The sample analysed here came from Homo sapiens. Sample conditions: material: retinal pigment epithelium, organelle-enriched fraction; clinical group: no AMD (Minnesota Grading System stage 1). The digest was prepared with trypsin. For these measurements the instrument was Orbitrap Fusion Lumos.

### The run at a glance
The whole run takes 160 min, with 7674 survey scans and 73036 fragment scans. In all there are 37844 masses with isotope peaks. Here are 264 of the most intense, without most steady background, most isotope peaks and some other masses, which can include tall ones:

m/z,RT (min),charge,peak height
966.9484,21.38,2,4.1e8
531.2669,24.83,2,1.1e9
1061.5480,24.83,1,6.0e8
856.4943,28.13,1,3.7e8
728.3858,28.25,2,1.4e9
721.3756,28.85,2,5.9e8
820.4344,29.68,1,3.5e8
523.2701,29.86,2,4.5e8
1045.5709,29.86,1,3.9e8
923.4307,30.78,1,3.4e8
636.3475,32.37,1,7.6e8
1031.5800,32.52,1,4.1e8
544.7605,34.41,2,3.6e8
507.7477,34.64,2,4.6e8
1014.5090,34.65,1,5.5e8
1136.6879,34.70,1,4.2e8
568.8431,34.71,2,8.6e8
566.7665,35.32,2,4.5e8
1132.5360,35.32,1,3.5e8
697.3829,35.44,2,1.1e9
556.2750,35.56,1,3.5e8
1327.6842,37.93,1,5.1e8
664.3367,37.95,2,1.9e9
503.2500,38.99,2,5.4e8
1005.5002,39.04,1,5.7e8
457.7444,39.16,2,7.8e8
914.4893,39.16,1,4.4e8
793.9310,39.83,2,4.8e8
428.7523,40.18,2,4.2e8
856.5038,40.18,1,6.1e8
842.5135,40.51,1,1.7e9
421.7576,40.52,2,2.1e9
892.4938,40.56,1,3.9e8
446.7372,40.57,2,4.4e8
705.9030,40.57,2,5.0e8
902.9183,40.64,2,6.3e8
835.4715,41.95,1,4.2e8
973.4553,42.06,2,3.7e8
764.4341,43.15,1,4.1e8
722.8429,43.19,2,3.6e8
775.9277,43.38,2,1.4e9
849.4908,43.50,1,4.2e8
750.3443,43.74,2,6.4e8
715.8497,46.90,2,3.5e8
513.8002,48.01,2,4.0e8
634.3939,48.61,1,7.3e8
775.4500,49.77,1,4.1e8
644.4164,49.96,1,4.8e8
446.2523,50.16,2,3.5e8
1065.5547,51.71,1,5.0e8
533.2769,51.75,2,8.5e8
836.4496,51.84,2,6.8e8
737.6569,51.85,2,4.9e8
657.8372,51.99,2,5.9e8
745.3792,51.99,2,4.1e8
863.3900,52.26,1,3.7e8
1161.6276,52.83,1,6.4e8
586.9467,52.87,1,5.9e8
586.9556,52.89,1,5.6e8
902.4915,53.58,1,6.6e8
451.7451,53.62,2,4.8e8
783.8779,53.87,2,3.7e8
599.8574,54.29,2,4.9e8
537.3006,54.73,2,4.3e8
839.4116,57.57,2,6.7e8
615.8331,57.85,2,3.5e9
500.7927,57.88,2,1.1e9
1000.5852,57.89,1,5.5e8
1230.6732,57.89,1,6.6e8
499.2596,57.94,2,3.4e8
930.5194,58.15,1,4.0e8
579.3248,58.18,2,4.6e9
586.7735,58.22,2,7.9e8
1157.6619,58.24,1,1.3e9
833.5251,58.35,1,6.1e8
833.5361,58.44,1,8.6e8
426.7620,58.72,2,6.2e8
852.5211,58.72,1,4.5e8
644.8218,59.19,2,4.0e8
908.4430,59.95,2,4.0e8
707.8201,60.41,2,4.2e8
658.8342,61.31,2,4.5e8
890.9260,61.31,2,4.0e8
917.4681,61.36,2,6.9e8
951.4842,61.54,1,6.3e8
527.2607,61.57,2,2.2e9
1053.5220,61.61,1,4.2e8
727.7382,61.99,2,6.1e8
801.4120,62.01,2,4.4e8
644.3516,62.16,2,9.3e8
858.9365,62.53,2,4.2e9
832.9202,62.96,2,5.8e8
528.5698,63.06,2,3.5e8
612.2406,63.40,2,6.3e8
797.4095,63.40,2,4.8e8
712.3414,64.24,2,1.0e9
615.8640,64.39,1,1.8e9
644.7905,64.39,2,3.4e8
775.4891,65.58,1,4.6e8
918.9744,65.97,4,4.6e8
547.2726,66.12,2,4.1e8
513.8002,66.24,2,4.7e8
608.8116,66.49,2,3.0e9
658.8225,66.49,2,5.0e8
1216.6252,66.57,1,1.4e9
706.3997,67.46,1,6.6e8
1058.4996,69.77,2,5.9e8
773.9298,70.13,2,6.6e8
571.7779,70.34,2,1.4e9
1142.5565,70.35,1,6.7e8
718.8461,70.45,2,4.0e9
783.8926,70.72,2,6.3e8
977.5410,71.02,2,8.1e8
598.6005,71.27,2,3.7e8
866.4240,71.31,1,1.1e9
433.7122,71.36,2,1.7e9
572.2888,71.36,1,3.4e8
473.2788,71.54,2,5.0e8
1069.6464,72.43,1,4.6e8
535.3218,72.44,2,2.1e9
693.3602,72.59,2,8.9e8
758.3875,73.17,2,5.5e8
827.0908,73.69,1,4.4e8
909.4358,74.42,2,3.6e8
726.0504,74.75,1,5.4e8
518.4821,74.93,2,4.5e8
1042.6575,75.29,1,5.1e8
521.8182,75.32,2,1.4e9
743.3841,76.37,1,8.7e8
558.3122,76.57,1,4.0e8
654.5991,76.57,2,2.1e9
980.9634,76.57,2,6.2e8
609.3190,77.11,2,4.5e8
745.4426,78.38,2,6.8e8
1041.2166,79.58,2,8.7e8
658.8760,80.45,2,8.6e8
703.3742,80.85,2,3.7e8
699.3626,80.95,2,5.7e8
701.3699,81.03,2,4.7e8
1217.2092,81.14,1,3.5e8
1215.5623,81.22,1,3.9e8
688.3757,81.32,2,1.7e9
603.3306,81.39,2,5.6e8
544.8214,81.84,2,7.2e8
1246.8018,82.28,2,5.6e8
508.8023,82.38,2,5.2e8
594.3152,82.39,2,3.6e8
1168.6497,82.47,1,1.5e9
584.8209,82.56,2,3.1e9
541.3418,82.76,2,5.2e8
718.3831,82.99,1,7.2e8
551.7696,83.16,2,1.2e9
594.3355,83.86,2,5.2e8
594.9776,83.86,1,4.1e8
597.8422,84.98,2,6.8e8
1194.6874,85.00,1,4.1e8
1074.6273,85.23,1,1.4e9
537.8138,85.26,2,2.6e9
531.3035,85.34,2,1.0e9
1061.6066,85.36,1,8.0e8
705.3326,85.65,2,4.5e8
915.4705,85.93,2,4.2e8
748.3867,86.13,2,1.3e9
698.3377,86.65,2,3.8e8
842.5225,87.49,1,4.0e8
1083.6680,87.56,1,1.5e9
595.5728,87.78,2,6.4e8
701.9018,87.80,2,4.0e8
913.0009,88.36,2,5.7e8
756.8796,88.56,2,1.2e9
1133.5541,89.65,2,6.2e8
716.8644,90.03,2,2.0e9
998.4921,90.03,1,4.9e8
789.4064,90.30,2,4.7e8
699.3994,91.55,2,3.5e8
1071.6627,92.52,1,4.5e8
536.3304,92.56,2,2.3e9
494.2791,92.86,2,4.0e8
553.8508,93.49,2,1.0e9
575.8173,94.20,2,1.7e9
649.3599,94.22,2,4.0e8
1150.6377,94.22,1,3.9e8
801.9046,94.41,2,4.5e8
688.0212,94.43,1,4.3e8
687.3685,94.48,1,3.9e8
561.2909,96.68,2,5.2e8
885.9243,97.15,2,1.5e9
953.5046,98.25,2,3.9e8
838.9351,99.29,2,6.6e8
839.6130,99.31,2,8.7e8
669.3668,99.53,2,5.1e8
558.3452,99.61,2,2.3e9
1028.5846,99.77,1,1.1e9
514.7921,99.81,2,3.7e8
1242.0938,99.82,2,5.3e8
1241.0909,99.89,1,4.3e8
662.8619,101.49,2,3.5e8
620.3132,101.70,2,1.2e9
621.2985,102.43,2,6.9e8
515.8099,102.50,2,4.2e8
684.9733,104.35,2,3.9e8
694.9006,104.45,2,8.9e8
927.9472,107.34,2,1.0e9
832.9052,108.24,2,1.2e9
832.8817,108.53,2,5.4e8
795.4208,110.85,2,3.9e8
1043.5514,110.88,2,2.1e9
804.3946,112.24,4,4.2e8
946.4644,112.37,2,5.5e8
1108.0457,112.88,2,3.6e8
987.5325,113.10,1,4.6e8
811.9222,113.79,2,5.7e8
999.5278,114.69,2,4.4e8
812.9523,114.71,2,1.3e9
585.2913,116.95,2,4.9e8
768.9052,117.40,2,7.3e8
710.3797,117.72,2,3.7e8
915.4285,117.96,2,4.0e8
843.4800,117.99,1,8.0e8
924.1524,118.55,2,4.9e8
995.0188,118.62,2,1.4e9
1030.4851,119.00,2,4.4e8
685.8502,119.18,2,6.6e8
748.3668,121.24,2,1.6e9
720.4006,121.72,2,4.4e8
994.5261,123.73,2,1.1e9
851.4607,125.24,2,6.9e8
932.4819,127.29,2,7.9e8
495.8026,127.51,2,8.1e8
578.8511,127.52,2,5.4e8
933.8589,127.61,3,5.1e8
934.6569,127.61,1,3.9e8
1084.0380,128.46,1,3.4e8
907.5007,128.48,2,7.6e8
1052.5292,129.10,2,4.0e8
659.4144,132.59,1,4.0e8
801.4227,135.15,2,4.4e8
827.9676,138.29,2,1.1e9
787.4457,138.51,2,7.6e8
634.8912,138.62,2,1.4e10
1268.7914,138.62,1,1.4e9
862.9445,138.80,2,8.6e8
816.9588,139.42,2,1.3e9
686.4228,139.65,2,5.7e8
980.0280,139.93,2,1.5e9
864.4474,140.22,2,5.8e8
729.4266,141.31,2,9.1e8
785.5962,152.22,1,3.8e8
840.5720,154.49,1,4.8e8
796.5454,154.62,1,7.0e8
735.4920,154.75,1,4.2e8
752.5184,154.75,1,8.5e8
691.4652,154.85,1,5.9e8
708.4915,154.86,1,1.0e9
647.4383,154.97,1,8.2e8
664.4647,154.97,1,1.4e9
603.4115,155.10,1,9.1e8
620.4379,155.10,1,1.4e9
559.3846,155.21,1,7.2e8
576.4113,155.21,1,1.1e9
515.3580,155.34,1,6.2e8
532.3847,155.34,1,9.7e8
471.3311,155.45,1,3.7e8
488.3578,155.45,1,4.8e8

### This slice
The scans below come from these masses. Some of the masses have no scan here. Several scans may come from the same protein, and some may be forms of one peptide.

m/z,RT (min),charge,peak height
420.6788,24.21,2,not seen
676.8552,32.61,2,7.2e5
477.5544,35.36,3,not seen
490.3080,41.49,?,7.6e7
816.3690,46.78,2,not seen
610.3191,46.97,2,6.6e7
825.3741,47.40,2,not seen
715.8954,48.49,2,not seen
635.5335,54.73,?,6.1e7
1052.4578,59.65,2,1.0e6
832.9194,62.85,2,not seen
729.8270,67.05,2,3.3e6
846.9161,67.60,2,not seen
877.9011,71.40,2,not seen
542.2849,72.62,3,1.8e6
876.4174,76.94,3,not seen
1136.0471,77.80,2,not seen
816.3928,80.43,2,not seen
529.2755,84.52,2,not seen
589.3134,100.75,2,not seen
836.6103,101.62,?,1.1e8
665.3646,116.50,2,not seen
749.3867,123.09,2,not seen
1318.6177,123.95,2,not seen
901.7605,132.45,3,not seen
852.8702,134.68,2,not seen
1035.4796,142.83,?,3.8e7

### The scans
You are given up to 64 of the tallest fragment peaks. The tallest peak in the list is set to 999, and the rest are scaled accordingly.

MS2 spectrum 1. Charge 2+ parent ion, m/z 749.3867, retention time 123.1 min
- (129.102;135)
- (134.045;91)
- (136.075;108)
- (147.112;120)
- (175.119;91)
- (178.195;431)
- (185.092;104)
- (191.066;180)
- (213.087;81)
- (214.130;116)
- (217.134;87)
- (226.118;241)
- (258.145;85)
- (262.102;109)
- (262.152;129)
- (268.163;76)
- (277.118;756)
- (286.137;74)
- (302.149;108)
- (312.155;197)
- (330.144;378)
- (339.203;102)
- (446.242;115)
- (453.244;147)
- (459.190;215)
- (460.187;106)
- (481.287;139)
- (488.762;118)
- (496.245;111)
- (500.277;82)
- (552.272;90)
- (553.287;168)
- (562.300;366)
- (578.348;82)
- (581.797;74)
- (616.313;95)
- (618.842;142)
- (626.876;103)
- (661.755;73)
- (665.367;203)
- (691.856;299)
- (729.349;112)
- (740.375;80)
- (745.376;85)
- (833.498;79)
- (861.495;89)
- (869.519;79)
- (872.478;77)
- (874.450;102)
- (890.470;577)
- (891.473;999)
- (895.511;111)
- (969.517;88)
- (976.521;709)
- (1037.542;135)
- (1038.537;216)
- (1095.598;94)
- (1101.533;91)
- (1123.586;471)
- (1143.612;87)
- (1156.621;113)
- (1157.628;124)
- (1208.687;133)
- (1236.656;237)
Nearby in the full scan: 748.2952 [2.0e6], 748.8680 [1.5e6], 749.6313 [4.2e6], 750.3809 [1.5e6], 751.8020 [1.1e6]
Matched peaks: 134.05 -> y1 +D | 191.07 -> y2 +G | 262.10 -> y3 +A | 214.13 -> b2 +GR | 481.29 -> b5 +PGL | 578.35 -> b6 +P | 665.37 -> b7 +S | 861.50 -> b9 +PV | 976.52 -> b10 +D | 488.76 -> b10^2 | 1123.59 -> b11 +F | 562.30 -> b11^2 | 1236.66 -> b12 +L | 618.84 -> b12^2 | 553.29 -> b11-H2O^2 | 833.50 -> a9 | 1095.60 -> a11 | 740.38 -> prec-H2O^2 | 268.16 -> int PGL | 312.16 -> int PVD
Sequence: GRPGLPSPVDFLAGD - 99%
Source protein: Receptor for retinol uptake STRA6 (STRA6, Q9BX79)

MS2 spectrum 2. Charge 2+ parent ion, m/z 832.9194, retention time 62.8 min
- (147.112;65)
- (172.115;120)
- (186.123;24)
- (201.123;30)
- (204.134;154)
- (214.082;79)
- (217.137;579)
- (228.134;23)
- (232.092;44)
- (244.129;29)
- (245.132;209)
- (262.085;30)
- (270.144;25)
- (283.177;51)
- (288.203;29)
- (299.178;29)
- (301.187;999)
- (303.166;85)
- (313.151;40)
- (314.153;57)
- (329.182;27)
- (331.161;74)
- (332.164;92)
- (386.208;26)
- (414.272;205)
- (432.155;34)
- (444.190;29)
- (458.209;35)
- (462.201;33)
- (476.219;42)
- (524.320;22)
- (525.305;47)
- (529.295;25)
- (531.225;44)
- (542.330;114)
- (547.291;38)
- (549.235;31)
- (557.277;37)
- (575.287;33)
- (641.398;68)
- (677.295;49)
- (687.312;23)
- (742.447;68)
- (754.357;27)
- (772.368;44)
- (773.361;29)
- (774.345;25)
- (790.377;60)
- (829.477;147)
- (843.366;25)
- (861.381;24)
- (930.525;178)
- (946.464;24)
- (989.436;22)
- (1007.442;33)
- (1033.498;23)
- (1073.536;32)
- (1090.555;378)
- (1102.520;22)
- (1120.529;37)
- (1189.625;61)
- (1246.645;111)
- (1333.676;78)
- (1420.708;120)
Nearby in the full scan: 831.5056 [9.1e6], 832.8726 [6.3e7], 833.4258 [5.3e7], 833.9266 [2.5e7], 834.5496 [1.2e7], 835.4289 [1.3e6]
Matched peaks: 147.11 -> y1 +K | 204.13 -> y2 +G | 301.19 -> y3 +P | 414.27 -> y4 +L | 542.33 -> y5 +Q | 641.40 -> y6 +V | 742.45 -> y7 +T | 829.48 -> y8 +S | 930.53 -> y9 +T | 1090.56 -> y10 +C[Carbamidomethyl] | 1189.63 -> y11 +V | 1246.65 -> y12 +G | 1333.68 -> y13 +S | 1420.71 -> y14 +S | 245.13 -> b2 +ML | 332.16 -> b3 +S | 476.22 -> b5 +SG | 575.29 -> b6 +V | 186.12 -> y2-H2O | 283.18 -> y3-H2O | 525.31 -> y5-NH3 | 1073.54 -> y10-NH3 | 314.15 -> b3-H2O | 458.21 -> b5-H2O | 557.28 -> b6-H2O | 217.14 -> a2 | 547.29 -> a6 | 201.12 -> int LS | 214.08 -> int SSG-H2O | 228.13 -> int VQ | 232.09 -> int SSG | 244.13 -> int SGV | 262.09 -> int C[Carbamidomethyl]T | 329.18 -> int TVQ | 331.16 -> int SSGV
Sequence: MLSSGVC[Carbamidomethyl]TSTVQLPGK - 99%
Source protein: Retinol dehydrogenase 11 (RDH11, Q8TC12)

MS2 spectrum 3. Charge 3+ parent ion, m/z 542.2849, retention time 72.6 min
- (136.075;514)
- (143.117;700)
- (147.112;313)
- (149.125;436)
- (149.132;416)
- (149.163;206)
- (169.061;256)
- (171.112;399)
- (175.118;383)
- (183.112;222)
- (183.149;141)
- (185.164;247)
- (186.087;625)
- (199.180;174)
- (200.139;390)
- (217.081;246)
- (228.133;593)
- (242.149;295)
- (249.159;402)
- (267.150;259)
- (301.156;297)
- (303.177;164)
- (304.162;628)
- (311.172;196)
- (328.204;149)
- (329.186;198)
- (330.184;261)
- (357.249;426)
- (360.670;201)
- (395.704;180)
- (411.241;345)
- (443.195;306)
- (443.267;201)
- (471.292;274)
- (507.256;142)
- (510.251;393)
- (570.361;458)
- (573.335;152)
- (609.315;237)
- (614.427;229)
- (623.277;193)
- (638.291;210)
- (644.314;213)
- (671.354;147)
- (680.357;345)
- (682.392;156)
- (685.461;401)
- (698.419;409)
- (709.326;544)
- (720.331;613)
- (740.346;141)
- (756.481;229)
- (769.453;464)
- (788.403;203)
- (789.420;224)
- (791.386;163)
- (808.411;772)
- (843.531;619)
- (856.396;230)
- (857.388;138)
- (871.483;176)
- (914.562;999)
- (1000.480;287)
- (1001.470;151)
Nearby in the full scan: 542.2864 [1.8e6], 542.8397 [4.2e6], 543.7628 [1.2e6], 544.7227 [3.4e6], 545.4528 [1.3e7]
Matched peaks: 147.11 -> y1 +K | 357.25 -> y3 +PL | 471.29 -> y4 +N | 570.36 -> y5 +V | 698.42 -> y6 +Q | 769.45 -> y7 +A | 186.09 -> b2 +GQ | 638.29 -> b6 | 709.33 -> b7 +A | 856.40 -> b8 +F | 169.06 -> b2-NH3 | 311.17 -> int VNP
Sequence: GQHLSDAFAQVNPLK - 99%
Source protein: Glutathione S-transferase theta-1 (GSTT1, P30711)
Likely co-fragmented peptide: YLQAVGMFR, charge 2, m/z 542.78; its peaks: 175.12 -> y1 | 510.25 -> y4 | 609.32 -> y5 | 680.36 -> y6 | 808.41 -> y7

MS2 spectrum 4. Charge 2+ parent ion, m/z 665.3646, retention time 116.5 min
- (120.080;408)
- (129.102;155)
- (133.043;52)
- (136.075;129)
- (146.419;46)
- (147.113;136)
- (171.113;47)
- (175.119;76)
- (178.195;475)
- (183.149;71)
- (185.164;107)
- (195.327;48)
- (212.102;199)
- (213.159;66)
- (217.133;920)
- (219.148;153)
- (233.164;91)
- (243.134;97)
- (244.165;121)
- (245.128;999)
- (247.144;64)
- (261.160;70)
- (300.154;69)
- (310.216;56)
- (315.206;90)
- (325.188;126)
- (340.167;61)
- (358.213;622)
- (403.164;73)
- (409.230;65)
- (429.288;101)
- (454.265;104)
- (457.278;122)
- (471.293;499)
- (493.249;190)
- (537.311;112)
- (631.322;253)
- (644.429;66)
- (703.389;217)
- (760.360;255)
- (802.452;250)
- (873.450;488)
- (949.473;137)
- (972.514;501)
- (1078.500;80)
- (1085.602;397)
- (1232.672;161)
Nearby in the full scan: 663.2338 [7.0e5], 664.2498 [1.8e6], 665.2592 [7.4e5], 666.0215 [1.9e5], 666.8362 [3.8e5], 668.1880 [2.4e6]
Matched peaks: 147.11 -> y1 +K | 471.29 -> y4 +PNL | 631.32 -> y5 +C[Carbamidomethyl] | 760.36 -> y6 +E | 873.45 -> y7 +L | 972.51 -> y8 +V | 1085.60 -> y9 +L | 1232.67 -> y10 +F | 245.13 -> b2 +PF | 358.21 -> b3 +L | 457.28 -> b4 +V | 129.10 -> y1-H2O | 454.27 -> y4-NH3 | 217.13 -> a2 | 429.29 -> a4 | 185.16 -> int LV-CO | 212.10 -> int PN | 213.16 -> int LV | 233.16 -> int FL-CO | 243.13 -> int LE | 261.16 -> int FL | 325.19 -> int PNL | 403.16 -> int LEC[Carbamidomethyl] | 120.08 -> Imm-F | 133.04 -> Imm-C(cam)
Sequence: PFLVLEC[Carbamidomethyl]PNLK - 99%
Source protein: Oligosaccharyltransferase complex subunit OSTC (OSTC, Q9NRP0)

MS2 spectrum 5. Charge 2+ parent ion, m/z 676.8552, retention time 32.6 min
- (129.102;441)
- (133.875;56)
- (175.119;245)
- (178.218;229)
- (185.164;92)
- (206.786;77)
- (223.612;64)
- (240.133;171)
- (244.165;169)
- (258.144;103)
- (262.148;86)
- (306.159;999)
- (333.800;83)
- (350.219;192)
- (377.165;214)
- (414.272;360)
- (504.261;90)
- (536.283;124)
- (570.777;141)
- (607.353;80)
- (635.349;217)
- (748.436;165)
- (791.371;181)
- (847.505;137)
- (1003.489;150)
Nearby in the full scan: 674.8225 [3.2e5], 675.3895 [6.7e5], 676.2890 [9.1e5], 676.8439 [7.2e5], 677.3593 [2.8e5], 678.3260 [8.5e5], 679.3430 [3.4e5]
Matched peaks: 377.17 -> y3 +KDD | 1003.49 -> y9 | 570.78 -> y10^2 +H | 350.22 -> b3 +VLH | 536.28 -> b5 +GE | 635.35 -> b6 +V | 748.44 -> b7 +I | 847.51 -> b8 +V | 185.16 -> a2 | 607.35 -> a6
Sequence: VLHGEVIVEKDD - 99%
Source protein: Very-long-chain (3R)-3-hydroxyacyl-CoA dehydratase 1 (HACD1, B0YJ81)

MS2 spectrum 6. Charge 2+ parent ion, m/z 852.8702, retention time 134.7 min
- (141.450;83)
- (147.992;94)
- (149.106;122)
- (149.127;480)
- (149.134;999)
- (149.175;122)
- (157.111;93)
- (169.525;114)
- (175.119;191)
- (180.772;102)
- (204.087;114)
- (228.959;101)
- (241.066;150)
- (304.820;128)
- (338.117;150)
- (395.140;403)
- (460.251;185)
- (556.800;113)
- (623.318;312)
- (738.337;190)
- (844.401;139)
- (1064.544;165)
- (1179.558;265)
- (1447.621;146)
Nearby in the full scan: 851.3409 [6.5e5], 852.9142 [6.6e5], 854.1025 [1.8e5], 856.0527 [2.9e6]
Matched peaks: 175.12 -> y1 +R | 460.25 -> y4 +GLD | 623.32 -> y5 +Y | 738.34 -> y6 +D | 1064.54 -> y9 +NVL | 1179.56 -> y10 +D | 241.07 -> b2 +C[Pyro-carbamidomethyl]P | 338.12 -> b3 +P | 395.14 -> b4 +G
Sequence: C[Pyro-carbamidomethyl]PPGMDNVLDYGLDR - 75%
Source protein: Regulator of G-protein signaling 9 (RGS9, O75916), if the peptide is right

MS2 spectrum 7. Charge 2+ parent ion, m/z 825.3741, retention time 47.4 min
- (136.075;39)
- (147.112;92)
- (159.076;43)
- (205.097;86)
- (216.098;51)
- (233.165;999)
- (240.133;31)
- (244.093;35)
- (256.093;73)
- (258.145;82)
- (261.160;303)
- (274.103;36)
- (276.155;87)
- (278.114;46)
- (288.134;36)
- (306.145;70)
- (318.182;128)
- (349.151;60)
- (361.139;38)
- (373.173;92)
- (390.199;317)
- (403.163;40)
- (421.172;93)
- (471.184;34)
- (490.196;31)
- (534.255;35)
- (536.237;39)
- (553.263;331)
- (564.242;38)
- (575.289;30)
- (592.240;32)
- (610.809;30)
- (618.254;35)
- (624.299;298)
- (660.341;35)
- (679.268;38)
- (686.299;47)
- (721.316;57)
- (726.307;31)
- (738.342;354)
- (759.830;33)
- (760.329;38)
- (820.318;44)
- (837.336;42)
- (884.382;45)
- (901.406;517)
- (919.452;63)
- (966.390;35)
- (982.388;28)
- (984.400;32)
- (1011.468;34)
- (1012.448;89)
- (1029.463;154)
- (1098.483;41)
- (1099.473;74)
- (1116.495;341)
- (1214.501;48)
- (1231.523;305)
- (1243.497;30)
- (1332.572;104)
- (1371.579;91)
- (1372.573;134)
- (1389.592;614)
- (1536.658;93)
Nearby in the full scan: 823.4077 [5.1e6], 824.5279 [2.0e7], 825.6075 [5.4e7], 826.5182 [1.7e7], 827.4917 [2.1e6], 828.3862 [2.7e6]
Matched peaks: 147.11 -> y1 +K | 276.16 -> y2 +E | 390.20 -> y3 +N | 553.26 -> y4 +Y | 624.30 -> y5 +A | 738.34 -> y6 +N | 901.41 -> y7 +Y | 1029.46 -> y8 +Q | 1116.50 -> y9 +S | 1231.52 -> y10 +D | 1332.57 -> y11 +T | 1389.59 -> y12 +G | 1536.66 -> y13 +F | 261.16 -> b2 +IF | 318.18 -> b3 +G | 534.26 -> b5 +TD | 258.15 -> y2-H2O | 373.17 -> y3-NH3 | 536.24 -> y4-NH3 | 721.32 -> y6-NH3 | 884.38 -> y7-NH3 | 1098.48 -> y9-H2O | 1099.47 -> y9-NH3 | 1214.50 -> y10-NH3 | 1371.58 -> y12-H2O | 1372.57 -> y12-NH3 | 686.30 -> y12-H2O^2 | 759.83 -> y13-H2O^2 | 233.17 -> a2 | 159.08 -> int GT | 205.10 -> int FG | 216.10 -> int SQ | 244.09 -> int NE | 256.09 -> int GTD-H2O | 274.10 -> int GTD | 278.11 -> int YN | 288.13 -> int FGT-H2O | 306.15 -> int FGT | 349.15 -> int YNA | 421.17 -> int FGTD | 136.08 -> Imm-Y | 760.33 -> y13-H2O^2 iso1
Sequence: IFGTDSQYNAYNEK - 99%
Source protein: Methylsterol monooxygenase 1 (MSMO1, Q15800)

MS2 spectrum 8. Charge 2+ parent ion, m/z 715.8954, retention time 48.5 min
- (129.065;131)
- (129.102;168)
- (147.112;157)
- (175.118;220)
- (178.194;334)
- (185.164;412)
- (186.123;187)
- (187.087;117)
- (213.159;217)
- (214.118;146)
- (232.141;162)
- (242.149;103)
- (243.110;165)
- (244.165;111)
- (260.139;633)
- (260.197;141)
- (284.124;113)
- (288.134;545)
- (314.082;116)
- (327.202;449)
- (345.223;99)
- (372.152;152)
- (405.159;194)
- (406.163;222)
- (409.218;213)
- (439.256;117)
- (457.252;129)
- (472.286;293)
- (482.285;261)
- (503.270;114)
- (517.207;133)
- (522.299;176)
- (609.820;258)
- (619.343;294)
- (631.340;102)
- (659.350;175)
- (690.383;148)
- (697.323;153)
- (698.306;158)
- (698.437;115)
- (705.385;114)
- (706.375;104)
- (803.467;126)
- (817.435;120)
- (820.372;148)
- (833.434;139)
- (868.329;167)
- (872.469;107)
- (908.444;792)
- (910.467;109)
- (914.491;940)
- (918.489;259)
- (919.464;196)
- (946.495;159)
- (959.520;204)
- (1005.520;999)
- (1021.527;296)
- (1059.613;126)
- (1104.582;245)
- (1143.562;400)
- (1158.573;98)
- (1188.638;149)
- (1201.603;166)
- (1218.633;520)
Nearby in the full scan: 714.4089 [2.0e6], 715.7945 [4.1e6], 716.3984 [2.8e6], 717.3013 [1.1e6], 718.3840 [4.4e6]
Matched peaks: 175.12 -> y1 +R | 232.14 -> y2 +G | 345.22 -> y3 +L | 482.29 -> y4 +H | 619.34 -> y5 +H | 690.38 -> y6 +A | 803.47 -> y7 +L | 918.49 -> y8 +S[Formyl] | 1005.52 -> y9 +S | 503.27 -> y9^2 | 1104.58 -> y10 +V | 1218.63 -> y11 +N | 609.82 -> y11^2 | 659.35 -> y12^2 +V | 213.16 -> b2 +IV | 327.20 -> b3 +N | 1201.60 -> y11-NH3 | 185.16 -> a2
Sequence: IVNVSS[Formyl]LAHHLGR - 85%
Source protein: Retinol dehydrogenase 11 (RDH11, Q8TC12)

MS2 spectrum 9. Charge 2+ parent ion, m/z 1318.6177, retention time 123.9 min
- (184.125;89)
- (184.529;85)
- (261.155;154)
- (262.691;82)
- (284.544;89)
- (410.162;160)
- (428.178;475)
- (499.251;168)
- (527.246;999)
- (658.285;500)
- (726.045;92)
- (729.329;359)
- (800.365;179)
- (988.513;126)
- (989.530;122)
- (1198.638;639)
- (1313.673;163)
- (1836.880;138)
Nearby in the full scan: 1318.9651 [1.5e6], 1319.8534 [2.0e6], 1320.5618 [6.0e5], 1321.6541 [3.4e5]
Matched peaks: 261.16 -> y2 +NK | 988.51 -> y8 | 1198.64 -> y10 +PL | 1313.67 -> y11 +D | 1836.88 -> y16 | 428.18 -> b4 | 527.25 -> b5 +V | 658.29 -> b6 +M | 729.33 -> b7 +A | 800.37 -> b8 +A | 410.16 -> b4-H2O | 499.25 -> a5
Sequence: [Gln->pyro-Glu]-QSTQVMAASMSAFDPLKNQDEINK - 90%
Source protein: Protein TFG (TFG, Q92734)

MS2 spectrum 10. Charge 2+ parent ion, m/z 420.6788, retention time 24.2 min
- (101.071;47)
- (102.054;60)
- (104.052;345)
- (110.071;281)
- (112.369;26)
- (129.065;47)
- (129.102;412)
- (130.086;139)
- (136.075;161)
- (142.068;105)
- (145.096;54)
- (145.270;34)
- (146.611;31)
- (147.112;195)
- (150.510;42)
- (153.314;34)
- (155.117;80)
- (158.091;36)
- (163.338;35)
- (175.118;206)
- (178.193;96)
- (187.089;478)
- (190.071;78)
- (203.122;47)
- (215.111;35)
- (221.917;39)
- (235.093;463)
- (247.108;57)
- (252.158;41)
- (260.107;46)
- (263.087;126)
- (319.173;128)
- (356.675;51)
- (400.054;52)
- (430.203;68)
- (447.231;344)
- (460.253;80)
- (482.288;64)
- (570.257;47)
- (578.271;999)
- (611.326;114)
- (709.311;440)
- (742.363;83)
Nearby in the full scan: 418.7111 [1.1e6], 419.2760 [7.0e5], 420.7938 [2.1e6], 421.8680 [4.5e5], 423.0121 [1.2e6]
Matched peaks: 175.12 -> y1 +R | 319.17 -> y3 +SG | 447.23 -> y4 +Q | 578.27 -> y5 +M | 709.31 -> y6 +M | 263.09 -> b2 +MM | 158.09 -> y1-NH3 | 215.11 -> y2-NH3 | 430.20 -> y4-NH3 | 235.09 -> a2 | 260.11 -> int MQ | 101.07 -> Imm-Q | 104.05 -> Imm-M
Sequence: MMMQSGR - 99%
Source protein: ADP/ATP translocase 1 (SLC25A4, P12235) (or a close relative)

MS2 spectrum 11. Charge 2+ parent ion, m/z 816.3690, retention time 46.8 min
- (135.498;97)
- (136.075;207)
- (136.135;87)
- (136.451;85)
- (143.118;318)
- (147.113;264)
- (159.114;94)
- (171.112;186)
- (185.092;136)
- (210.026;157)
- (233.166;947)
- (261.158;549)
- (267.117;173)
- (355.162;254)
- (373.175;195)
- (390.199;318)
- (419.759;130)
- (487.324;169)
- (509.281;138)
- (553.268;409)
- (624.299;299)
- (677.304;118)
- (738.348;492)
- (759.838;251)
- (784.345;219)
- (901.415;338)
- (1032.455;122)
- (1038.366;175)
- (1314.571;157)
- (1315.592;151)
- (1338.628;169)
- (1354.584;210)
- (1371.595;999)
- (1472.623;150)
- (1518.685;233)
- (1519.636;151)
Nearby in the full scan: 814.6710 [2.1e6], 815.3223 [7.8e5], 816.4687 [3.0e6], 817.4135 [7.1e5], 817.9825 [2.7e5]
Matched peaks: 147.11 -> y1 +K | 390.20 -> y3 +NE | 553.27 -> y4 +Y | 624.30 -> y5 +A | 738.35 -> y6 +N | 901.42 -> y7 +Y | 1314.57 -> y11 | 1371.60 -> y12 +G | 1518.69 -> y13 +F | 759.84 -> y13^2 | 261.16 -> b2 +IF | 373.18 -> y3-NH3 | 1354.58 -> y12-NH3 | 677.30 -> y12-H2O^2 | 233.17 -> a2 | 136.08 -> Imm-Y
Sequence: IFGTD[Dehydrated]SQYNAYNEK - 45%; else IFGT[Dehydrated]DSQYNAYNEK - 25%; else IFGTDS[Dehydrated]QYNAYNEK - 15%
Source protein: Methylsterol monooxygenase 1 (MSMO1, Q15800)

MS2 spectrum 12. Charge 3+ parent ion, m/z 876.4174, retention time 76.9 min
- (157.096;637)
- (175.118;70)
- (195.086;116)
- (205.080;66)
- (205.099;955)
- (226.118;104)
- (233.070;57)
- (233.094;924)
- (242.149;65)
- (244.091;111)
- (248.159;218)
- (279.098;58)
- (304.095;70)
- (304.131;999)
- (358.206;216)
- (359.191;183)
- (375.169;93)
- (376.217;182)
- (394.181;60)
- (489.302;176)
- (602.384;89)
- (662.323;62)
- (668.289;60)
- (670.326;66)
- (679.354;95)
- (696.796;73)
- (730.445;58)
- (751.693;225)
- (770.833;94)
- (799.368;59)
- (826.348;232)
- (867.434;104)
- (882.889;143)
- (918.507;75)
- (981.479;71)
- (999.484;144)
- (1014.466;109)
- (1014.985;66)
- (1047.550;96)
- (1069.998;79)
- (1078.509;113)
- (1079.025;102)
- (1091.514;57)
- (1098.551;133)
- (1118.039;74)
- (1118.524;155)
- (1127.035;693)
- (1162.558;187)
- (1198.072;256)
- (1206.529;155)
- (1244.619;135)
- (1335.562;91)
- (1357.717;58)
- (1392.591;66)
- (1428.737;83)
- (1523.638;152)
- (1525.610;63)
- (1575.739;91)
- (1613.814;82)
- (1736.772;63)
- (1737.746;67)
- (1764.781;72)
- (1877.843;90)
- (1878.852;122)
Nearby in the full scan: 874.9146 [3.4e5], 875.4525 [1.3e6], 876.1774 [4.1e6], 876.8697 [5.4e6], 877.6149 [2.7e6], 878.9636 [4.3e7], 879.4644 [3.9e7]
Matched peaks: 248.16 -> y2 +TK | 376.22 -> y3 +Q | 489.30 -> y4 +L | 602.38 -> y5 +L | 730.45 -> y6 +Q | 918.51 -> y8 +GM | 1047.55 -> y9 +E | 1078.51 -> y19^2 | 1127.04 -> y20^2 +P | 1162.56 -> y21^2 +A | 1198.07 -> y22^2 +A | 233.09 -> b2 +TM | 304.13 -> b3 +A | 375.17 -> b4 +A | 358.21 -> y3-H2O | 359.19 -> y3-NH3 | 1118.04 -> y20-H2O^2 | 1118.52 -> y20-NH3^2 | 205.10 -> a2 | 226.12 -> int PQ | 242.15 -> int QL | 244.09 -> int QD
Sequence: TMAAPQDSLRPGEED[Dehydrated]EGMQLLQTK - 40%; else TMAAPQD[Dehydrated]SLRPGEEDEGMQLLQTK - 30%; else TMAAPQDS[Dehydrated]LRPGEEDEGMQLLQTK - 10%
Source protein: Receptor for retinol uptake STRA6 (STRA6, Q9BX79), if the peptide is right

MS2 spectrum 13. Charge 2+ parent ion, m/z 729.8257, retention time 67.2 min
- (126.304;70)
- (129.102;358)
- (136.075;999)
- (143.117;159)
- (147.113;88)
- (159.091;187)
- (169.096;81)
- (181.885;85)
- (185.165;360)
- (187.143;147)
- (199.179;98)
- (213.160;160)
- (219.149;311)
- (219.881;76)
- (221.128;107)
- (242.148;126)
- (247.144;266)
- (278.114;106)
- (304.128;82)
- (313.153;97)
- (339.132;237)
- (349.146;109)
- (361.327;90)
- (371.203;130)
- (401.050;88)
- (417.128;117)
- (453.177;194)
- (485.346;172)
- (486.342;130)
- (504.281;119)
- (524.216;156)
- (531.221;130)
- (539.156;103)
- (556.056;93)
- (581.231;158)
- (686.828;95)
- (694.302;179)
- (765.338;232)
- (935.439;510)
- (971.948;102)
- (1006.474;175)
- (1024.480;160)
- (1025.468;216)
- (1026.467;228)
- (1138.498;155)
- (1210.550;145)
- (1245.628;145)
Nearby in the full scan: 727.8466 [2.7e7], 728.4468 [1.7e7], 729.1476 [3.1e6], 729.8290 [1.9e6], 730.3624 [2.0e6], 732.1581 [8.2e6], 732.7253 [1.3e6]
Matched peaks: 147.11 -> y1 +K | 371.20 -> y3 +HS | 694.30 -> y5 +YC[Carbamidomethyl] | 765.34 -> y6 +A | 935.44 -> y8 +GL | 1006.47 -> y9 +A | 339.13 -> b2 +[Formyl]-FY | 453.18 -> b3 +N | 524.22 -> b4 +A | 581.23 -> b5 +G | 129.10 -> y1-H2O | 242.15 -> int AGL | 136.08 -> Imm-Y
Sequence: [Formyl]-FYNAGLAYC[Carbamidomethyl]HSK - 90%
Source protein: Retinol dehydrogenase 11 (RDH11, Q8TC12)

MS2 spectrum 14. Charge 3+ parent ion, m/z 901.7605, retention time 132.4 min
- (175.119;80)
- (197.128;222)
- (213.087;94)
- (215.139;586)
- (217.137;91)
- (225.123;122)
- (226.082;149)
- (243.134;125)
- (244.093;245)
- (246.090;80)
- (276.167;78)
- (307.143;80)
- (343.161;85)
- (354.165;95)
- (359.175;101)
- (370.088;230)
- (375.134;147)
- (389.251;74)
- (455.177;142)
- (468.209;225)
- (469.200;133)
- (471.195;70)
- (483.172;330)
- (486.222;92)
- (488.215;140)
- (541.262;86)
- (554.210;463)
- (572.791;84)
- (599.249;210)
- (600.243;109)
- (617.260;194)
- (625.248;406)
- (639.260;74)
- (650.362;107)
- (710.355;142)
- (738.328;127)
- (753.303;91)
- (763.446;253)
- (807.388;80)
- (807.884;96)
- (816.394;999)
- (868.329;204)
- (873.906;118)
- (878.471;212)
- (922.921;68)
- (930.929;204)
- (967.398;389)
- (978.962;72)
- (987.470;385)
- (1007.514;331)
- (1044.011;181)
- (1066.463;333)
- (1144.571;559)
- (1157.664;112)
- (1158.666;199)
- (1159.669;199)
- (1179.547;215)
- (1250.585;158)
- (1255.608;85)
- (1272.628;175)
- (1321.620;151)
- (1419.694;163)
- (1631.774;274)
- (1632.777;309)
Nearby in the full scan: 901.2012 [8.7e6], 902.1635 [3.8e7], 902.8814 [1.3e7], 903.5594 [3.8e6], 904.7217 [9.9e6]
Matched peaks: 175.12 -> y1 +R | 276.17 -> y2 +T | 389.25 -> y3 +L | 650.36 -> y5 +NF | 763.45 -> y6 +L | 878.47 -> y7 +D | 1007.51 -> y8 +E | 1144.57 -> y9 +H | 572.79 -> y9^2 | 1272.63 -> y10 +Q | 1419.69 -> y11 +F | 710.36 -> y11^2 | 1631.77 -> y13 +PD | 816.39 -> y13^2 | 873.91 -> y14^2 +D | 930.93 -> y15^2 +N | 987.47 -> y16^2 +L | 1044.01 -> y17^2 +I | 243.13 -> b2 +EI | 486.22 -> b4 +EN | 617.26 -> b5 +M | 1255.61 -> y10-NH3 | 807.39 -> y13-H2O^2 | 807.88 -> y13-NH3^2 | 978.96 -> y16-NH3^2 | 225.12 -> b2-H2O | 354.17 -> b3-H2O | 468.21 -> b4-H2O | 599.25 -> b5-H2O | 215.14 -> a2 | 213.09 -> int DP | 226.08 -> int EN-H2O | 244.09 -> int EN | 246.09 -> int NM | 343.16 -> int LND | 359.18 -> int NMI | 375.13 -> int ENM | 488.22 -> int IENM | 1632.78 -> y13 iso1
Sequence: EIENMILNDPDFQHEDLNFLTR - 99%
Source protein: Peroxisomal acyl-coenzyme A oxidase 1 (ACOX1, Q15067)

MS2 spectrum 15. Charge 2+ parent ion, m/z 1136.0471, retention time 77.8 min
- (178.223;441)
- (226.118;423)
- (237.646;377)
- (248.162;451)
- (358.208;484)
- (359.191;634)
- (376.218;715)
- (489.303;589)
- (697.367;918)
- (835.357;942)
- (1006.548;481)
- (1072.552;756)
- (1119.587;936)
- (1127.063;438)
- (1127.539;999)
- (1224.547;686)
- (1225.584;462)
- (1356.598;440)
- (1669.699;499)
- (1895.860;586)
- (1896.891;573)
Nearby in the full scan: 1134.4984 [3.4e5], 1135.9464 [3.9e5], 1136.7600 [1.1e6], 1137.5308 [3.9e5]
Matched peaks: 248.16 -> y2 +TK | 376.22 -> y3 +Q | 489.30 -> y4 +L | 226.12 -> b2 +PQ | 697.37 -> b6 | 1224.55 -> b11 | 1669.70 -> b15 | 835.36 -> b15^2 | 1895.86 -> b17 +LL | 358.21 -> y3-H2O | 359.19 -> y3-NH3 | 1127.54 -> prec-NH3^2
Sequence: PQDSLRPGEEDEGMQLLQTK - 90%
Source protein: Receptor for retinol uptake STRA6 (STRA6, Q9BX79)

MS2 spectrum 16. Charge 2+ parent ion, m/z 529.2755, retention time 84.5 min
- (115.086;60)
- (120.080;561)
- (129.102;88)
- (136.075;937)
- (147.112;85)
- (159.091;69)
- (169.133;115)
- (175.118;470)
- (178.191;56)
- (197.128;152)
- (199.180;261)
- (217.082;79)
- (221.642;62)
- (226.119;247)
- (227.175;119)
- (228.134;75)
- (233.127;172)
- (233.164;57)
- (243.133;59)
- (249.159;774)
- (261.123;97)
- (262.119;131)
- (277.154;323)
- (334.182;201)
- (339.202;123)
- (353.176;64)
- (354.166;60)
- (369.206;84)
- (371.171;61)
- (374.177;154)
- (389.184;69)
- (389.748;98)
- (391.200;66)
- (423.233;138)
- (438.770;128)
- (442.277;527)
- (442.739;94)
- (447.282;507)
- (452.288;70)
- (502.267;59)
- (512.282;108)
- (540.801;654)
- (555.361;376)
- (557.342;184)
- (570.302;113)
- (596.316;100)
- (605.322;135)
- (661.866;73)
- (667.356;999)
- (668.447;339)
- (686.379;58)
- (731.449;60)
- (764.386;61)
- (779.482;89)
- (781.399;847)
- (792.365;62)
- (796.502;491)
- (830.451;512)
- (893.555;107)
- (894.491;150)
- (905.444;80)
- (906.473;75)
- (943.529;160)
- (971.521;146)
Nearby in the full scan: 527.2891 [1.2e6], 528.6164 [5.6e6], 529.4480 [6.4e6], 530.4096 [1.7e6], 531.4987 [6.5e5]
Matched peaks: 175.12 -> y1 +R | 423.23 -> y3 +FT | 570.30 -> y4 +F | 667.36 -> y5 +P | 334.18 -> y5^2 | 781.40 -> y6 +N | 894.49 -> y7 +L | 277.15 -> b2 +YL | 391.20 -> b3 +N | 249.16 -> a2 | 228.13 -> int LN | 120.08 -> Imm-F | 136.08 -> Imm-Y
Sequence: YLNPFFTR - 99%
Source protein: Sodium/hydrogen exchanger 8 (SLC9A8, Q9Y2E8)

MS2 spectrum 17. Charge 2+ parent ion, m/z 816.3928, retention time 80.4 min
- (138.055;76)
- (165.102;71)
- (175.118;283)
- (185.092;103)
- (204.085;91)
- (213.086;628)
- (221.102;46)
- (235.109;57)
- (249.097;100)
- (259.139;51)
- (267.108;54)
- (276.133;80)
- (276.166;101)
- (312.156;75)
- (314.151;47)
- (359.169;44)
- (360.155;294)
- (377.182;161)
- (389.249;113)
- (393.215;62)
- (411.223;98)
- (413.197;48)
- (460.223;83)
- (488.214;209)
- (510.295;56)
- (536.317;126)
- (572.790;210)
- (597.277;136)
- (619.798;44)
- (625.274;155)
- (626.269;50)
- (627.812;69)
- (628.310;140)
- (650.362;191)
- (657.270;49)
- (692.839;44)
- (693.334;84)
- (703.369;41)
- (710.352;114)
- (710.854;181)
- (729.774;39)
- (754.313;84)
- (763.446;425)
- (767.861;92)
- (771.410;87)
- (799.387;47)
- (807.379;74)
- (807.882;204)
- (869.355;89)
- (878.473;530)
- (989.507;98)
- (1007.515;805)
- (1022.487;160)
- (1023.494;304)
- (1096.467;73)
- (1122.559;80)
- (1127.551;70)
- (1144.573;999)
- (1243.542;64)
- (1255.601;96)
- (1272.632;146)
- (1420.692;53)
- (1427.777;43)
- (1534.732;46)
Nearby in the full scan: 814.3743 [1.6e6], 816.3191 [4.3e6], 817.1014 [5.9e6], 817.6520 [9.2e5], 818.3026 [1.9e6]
Relative to scan 14, this peptide measures about 1071.49 Da lighter. Recurring here: scan 14's y5, y6, y7, y8, y9, y9^2, y10 and y11^2.
Matched peaks: 175.12 -> y1 +R | 276.17 -> y2 +T | 389.25 -> y3 +L | 536.32 -> y4 +F | 650.36 -> y5 +N | 763.45 -> y6 +L | 878.47 -> y7 +D | 1007.52 -> y8 +E | 1144.57 -> y9 +H | 572.79 -> y9^2 | 1272.63 -> y10 +Q | 710.35 -> y11^2 +F | 1534.73 -> y12 +D | 767.86 -> y12^2 | 213.09 -> b2 +PD | 360.16 -> b3 +F | 488.21 -> b4 +Q | 625.27 -> b5 +H | 754.31 -> b6 +E | 1096.47 -> b9 +DLN | 1243.54 -> b10 +F | 259.14 -> y2-NH3 | 989.51 -> y8-H2O | 1127.55 -> y9-NH3 | 1255.60 -> y10-NH3 | 627.81 -> y10-H2O^2 | 628.31 -> y10-NH3^2 | 185.09 -> a2 | 597.28 -> a5 | 807.38 -> prec-H2O^2 | 807.88 -> prec-NH3^2 | 249.10 -> int HE-H2O | 267.11 -> int HE | 276.13 -> int FQ | 710.85 -> y11^2 iso1
Sequence: PDFQHEDLNFLTR - 99%
Source protein: Peroxisomal acyl-coenzyme A oxidase 1 (ACOX1, Q15067)

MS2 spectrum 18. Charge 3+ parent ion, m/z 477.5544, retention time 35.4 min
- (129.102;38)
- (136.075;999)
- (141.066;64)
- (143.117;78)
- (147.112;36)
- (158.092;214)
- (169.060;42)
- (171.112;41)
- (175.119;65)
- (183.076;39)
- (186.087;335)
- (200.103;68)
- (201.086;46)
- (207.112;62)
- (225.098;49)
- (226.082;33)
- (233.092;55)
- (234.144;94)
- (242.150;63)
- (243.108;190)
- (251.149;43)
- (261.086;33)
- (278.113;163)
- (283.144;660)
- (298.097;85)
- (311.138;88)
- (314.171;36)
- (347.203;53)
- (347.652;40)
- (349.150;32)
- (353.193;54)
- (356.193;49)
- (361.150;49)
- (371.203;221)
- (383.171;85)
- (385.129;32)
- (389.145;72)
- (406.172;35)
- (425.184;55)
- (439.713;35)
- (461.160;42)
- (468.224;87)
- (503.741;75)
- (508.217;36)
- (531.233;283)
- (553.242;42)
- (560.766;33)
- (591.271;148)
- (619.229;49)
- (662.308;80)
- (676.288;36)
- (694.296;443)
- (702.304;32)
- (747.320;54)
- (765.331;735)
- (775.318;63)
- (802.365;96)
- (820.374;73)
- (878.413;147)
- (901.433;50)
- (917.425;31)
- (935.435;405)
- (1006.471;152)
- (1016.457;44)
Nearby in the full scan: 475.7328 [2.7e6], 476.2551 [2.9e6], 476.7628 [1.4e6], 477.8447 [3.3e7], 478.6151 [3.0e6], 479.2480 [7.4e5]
Relative to scan 13, this peptide measures about 28.00 Da lighter. Shared peaks include scan 13's y1, y3, y5, y6, y8 and y9. Shifted by that mass: scan 13's b2 to 311.14, b3 to 425.18, b5 to 553.24.
Matched peaks: 147.11 -> y1 +K | 234.14 -> y2 +S | 371.20 -> y3 +H | 531.23 -> y4 +C[Carbamidomethyl] | 694.30 -> y5 +Y | 347.65 -> y5^2 | 765.33 -> y6 +A | 383.17 -> y6^2 | 878.41 -> y7 +L | 439.71 -> y7^2 | 935.44 -> y8 +G | 468.22 -> y8^2 | 1006.47 -> y9 +A | 503.74 -> y9^2 | 560.77 -> y10^2 +N | 311.14 -> b2 +FY | 425.18 -> b3 +N | 553.24 -> b5 +AG | 129.10 -> y1-H2O | 353.19 -> y3-H2O | 676.29 -> y5-H2O | 747.32 -> y6-H2O | 917.43 -> y8-H2O | 283.14 -> a2 | 143.12 -> int GL-CO | 158.09 -> int NA-CO | 171.11 -> int GL | 186.09 -> int NA | 225.10 -> int HS | 242.15 -> int AGL | 243.11 -> int NAG | 278.11 -> int YN | 298.10 -> int C[Carbamidomethyl]H | 349.15 -> int YNA | 356.19 -> int NAGL | 385.13 -> int C[Carbamidomethyl]HS | 406.17 -> int YNAG | 461.16 -> int YC[Carbamidomethyl]H | 136.08 -> Imm-Y
Sequence: FYNAGLAYC[Carbamidomethyl]HSK - 99%
Source protein: Retinol dehydrogenase 11 (RDH11, Q8TC12)

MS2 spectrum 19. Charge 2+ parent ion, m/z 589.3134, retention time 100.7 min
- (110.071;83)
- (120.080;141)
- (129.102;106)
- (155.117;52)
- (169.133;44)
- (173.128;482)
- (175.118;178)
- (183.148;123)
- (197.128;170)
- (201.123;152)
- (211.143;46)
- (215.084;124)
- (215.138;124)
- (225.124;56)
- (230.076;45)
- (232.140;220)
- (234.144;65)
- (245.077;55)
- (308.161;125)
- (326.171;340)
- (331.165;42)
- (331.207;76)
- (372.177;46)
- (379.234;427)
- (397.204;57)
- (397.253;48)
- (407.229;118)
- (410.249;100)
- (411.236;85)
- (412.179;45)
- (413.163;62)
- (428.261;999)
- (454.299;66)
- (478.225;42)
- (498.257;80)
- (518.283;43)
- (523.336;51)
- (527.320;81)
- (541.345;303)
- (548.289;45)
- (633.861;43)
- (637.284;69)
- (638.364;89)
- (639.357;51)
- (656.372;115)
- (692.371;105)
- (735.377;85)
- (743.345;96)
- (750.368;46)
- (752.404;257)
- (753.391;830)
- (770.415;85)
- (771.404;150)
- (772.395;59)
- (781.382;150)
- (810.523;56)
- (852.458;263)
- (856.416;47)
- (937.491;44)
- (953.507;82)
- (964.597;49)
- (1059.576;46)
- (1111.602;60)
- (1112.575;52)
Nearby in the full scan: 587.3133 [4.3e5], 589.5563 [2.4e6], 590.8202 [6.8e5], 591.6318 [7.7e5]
Matched peaks: 407.23 -> y3 +QIF | 637.28 -> y5 +DD | 750.37 -> y6 +L | 428.26 -> b4 | 541.35 -> b5 +L | 656.37 -> b6 +D | 771.40 -> b7 +D | 410.25 -> b4-H2O | 411.24 -> b4-NH3 | 523.34 -> b5-H2O | 638.36 -> b6-H2O | 753.39 -> b7-H2O | 498.26 -> b9-NH3^2 | 120.08 -> Imm-F
Sequence: GITRLDDQIF - 25%
Source protein: Regulatory-associated protein of mTOR (RPTOR, Q8N122), if the peptide is right

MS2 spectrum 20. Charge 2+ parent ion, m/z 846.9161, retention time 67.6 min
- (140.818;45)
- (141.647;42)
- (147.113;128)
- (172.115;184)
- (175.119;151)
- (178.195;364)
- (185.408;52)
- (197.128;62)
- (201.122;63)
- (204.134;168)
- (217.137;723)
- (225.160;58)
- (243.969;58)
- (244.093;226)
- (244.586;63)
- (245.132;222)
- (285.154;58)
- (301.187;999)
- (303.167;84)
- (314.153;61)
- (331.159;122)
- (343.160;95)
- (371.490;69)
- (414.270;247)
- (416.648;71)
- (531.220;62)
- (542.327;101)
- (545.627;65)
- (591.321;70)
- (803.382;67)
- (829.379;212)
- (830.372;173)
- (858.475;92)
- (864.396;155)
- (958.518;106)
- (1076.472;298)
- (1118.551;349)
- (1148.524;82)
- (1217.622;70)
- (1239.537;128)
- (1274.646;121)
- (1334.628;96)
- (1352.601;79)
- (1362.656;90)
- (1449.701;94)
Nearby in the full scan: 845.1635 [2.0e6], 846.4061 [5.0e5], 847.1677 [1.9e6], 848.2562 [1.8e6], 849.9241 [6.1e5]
Matched peaks: 147.11 -> y1 +K | 204.13 -> y2 +G | 301.19 -> y3 +P | 414.27 -> y4 +L | 542.33 -> y5 +Q | 958.52 -> y9 | 1118.55 -> y10 +C[Carbamidomethyl] | 1217.62 -> y11 +V | 1274.65 -> y12 +G | 245.13 -> b2 +ML | 314.15 -> b3-H2O | 217.14 -> a2 | 201.12 -> int LS | 331.16 -> int SSGV
Sequence: MLSSGVC[Carbamidomethyl]TS[Formyl]TVQLPGK - 45%; else MLSSGVC[Carbamidomethyl]T[Formyl]STVQLPGK - 20%; else MLSSGVC[Carbamidomethyl]TST[Formyl]VQLPGK - 20%
Source protein: Retinol dehydrogenase 11 (RDH11, Q8TC12)

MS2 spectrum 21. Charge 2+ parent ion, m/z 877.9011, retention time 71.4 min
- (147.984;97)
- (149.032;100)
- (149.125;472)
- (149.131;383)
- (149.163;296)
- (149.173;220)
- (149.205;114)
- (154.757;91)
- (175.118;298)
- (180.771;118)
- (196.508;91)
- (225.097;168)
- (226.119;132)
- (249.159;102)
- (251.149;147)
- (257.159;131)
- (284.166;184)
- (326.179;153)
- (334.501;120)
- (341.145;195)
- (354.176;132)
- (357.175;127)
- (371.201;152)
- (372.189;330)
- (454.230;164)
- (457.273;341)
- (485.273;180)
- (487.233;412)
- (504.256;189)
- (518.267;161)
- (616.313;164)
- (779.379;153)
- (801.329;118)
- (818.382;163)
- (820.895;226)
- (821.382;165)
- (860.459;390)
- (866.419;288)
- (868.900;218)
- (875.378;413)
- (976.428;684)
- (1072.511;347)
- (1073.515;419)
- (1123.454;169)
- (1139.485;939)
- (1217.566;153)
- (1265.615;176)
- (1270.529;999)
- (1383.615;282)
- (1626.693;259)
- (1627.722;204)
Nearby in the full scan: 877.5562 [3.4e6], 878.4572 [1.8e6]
Matched peaks: 175.12 -> y1 +R | 875.38 -> y7 | 976.43 -> y8 +T | 1139.49 -> y9 +Y | 1270.53 -> y10 +M | 1383.62 -> y11 +I | 1626.69 -> y14 +GAD | 257.16 -> b3 +KGA | 372.19 -> b4 +D | 485.27 -> b5 +I | 616.31 -> b6 +M | 779.38 -> b7 +Y | 801.33 -> y6-NH3 | 354.18 -> b4-H2O | 1217.57 -> b12-NH3 | 457.27 -> a5 | 868.90 -> prec-H2O^2 | 357.18 -> int GADI
Sequence: KGADIMYTGTVD[Dehydrated]C[Carbamidomethyl]WR - 60%; else KGADIMYTGT[Dehydrated]VDC[Carbamidomethyl]WR - 25%
Source protein: ADP/ATP translocase 1 (SLC25A4, P12235) (or a close relative)

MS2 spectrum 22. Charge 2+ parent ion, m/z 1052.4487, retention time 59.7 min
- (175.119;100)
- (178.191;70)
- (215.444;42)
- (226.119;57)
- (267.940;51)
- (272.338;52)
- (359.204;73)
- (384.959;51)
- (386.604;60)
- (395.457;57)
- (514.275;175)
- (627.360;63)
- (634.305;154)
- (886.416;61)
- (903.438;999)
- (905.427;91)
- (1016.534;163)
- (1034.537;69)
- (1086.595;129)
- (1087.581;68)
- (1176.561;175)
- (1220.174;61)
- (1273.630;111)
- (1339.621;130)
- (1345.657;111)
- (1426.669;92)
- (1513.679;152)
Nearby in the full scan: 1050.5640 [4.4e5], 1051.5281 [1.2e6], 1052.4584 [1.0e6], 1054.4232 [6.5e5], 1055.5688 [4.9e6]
Matched peaks: 175.12 -> y1 +R | 359.20 -> y3 +PS | 634.31 -> y6 +GMS | 903.44 -> y9 +PTA | 1016.53 -> y10 +I | 1176.56 -> y11 +C[Carbamidomethyl] | 1339.62 -> y12 +Y | 1426.67 -> y13 +S | 1513.68 -> y14 +S | 886.42 -> y9-NH3
Sequence: TASDTDSSYC[Carbamidomethyl]IPTAGMSPSR - 90%
Source protein: GRB2-associated-binding protein 1 (GAB1, Q13480)

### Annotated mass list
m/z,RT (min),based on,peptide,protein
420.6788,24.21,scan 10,MMMQSGR,SLC25A4 (or a close relative)
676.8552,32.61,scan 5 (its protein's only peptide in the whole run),VLHGEVIVEKDD,HACD1 (rests on one peptide)
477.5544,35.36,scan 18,FYNAGLAYC[Carbamidomethyl]HSK,RDH11
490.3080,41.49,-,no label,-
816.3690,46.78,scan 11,IFGTD[Dehydrated]SQYNAYNEK (site uncertain),MSMO1
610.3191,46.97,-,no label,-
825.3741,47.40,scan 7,IFGTDSQYNAYNEK,MSMO1
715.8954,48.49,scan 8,IVNVSS[Formyl]LAHHLGR,RDH11
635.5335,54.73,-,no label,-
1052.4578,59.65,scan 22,TASDTDSSYC[Carbamidomethyl]IPTAGMSPSR,GAB1
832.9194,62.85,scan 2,MLSSGVC[Carbamidomethyl]TSTVQLPGK,RDH11
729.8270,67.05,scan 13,[Formyl]-FYNAGLAYC[Carbamidomethyl]HSK,RDH11
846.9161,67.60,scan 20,MLSSGVC[Carbamidomethyl]TS[Formyl]TVQLPGK (site uncertain),RDH11
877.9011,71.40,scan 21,KGADIMYTGTVD[Dehydrated]C[Carbamidomethyl]WR (site uncertain),SLC25A4 (or a close relative)
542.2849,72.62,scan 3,GQHLSDAFAQVNPLK,GSTT1
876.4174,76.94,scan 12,TMAAPQDSLRPGEED[Dehydrated]EGMQLLQTK (only a guess),"STRA6, if the peptide is right"
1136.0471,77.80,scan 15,PQDSLRPGEEDEGMQLLQTK,STRA6
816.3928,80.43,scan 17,PDFQHEDLNFLTR,ACOX1
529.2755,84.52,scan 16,YLNPFFTR,SLC9A8
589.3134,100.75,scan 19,GITRLDDQIF (only a guess),"RPTOR, if the peptide is right"
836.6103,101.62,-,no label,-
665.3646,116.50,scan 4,PFLVLEC[Carbamidomethyl]PNLK,OSTC
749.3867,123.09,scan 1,GRPGLPSPVDFLAGD,STRA6
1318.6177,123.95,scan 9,[Gln->pyro-Glu]-QSTQVMAASMSAFDPLKNQDEINK,TFG
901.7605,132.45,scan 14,EIENMILNDPDFQHEDLNFLTR,ACOX1
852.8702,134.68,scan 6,C[Pyro-carbamidomethyl]PPGMDNVLDYGLDR (uncertain),"RGS9, if the peptide is right"
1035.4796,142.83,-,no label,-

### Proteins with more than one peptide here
- Scans 1 and 15: 2 peptides of Receptor for retinol uptake STRA6 (STRA6, Q9BX79). These scans cover residues 83-97 and 602-621 of its 667 residues. Scan 12 may belong here too.
- Scans 2, 8, 13, 18 and 20: 3 peptides of Retinol dehydrogenase 11 (RDH11, Q8TC12). These scans cover residues 27-42, 172-184 and 195-206 of its 318 residues.
- Scans 10 and 21: 2 peptides of ADP/ATP translocase 1 (SLC25A4, P12235). These scans cover residues 238-259 of its 298 residues. Each could also come from a close relative.
- Scans 14 and 17: 2 peptides of Peroxisomal acyl-coenzyme A oxidase 1 (ACOX1, Q15067). These scans cover residues 35-56 of its 660 residues.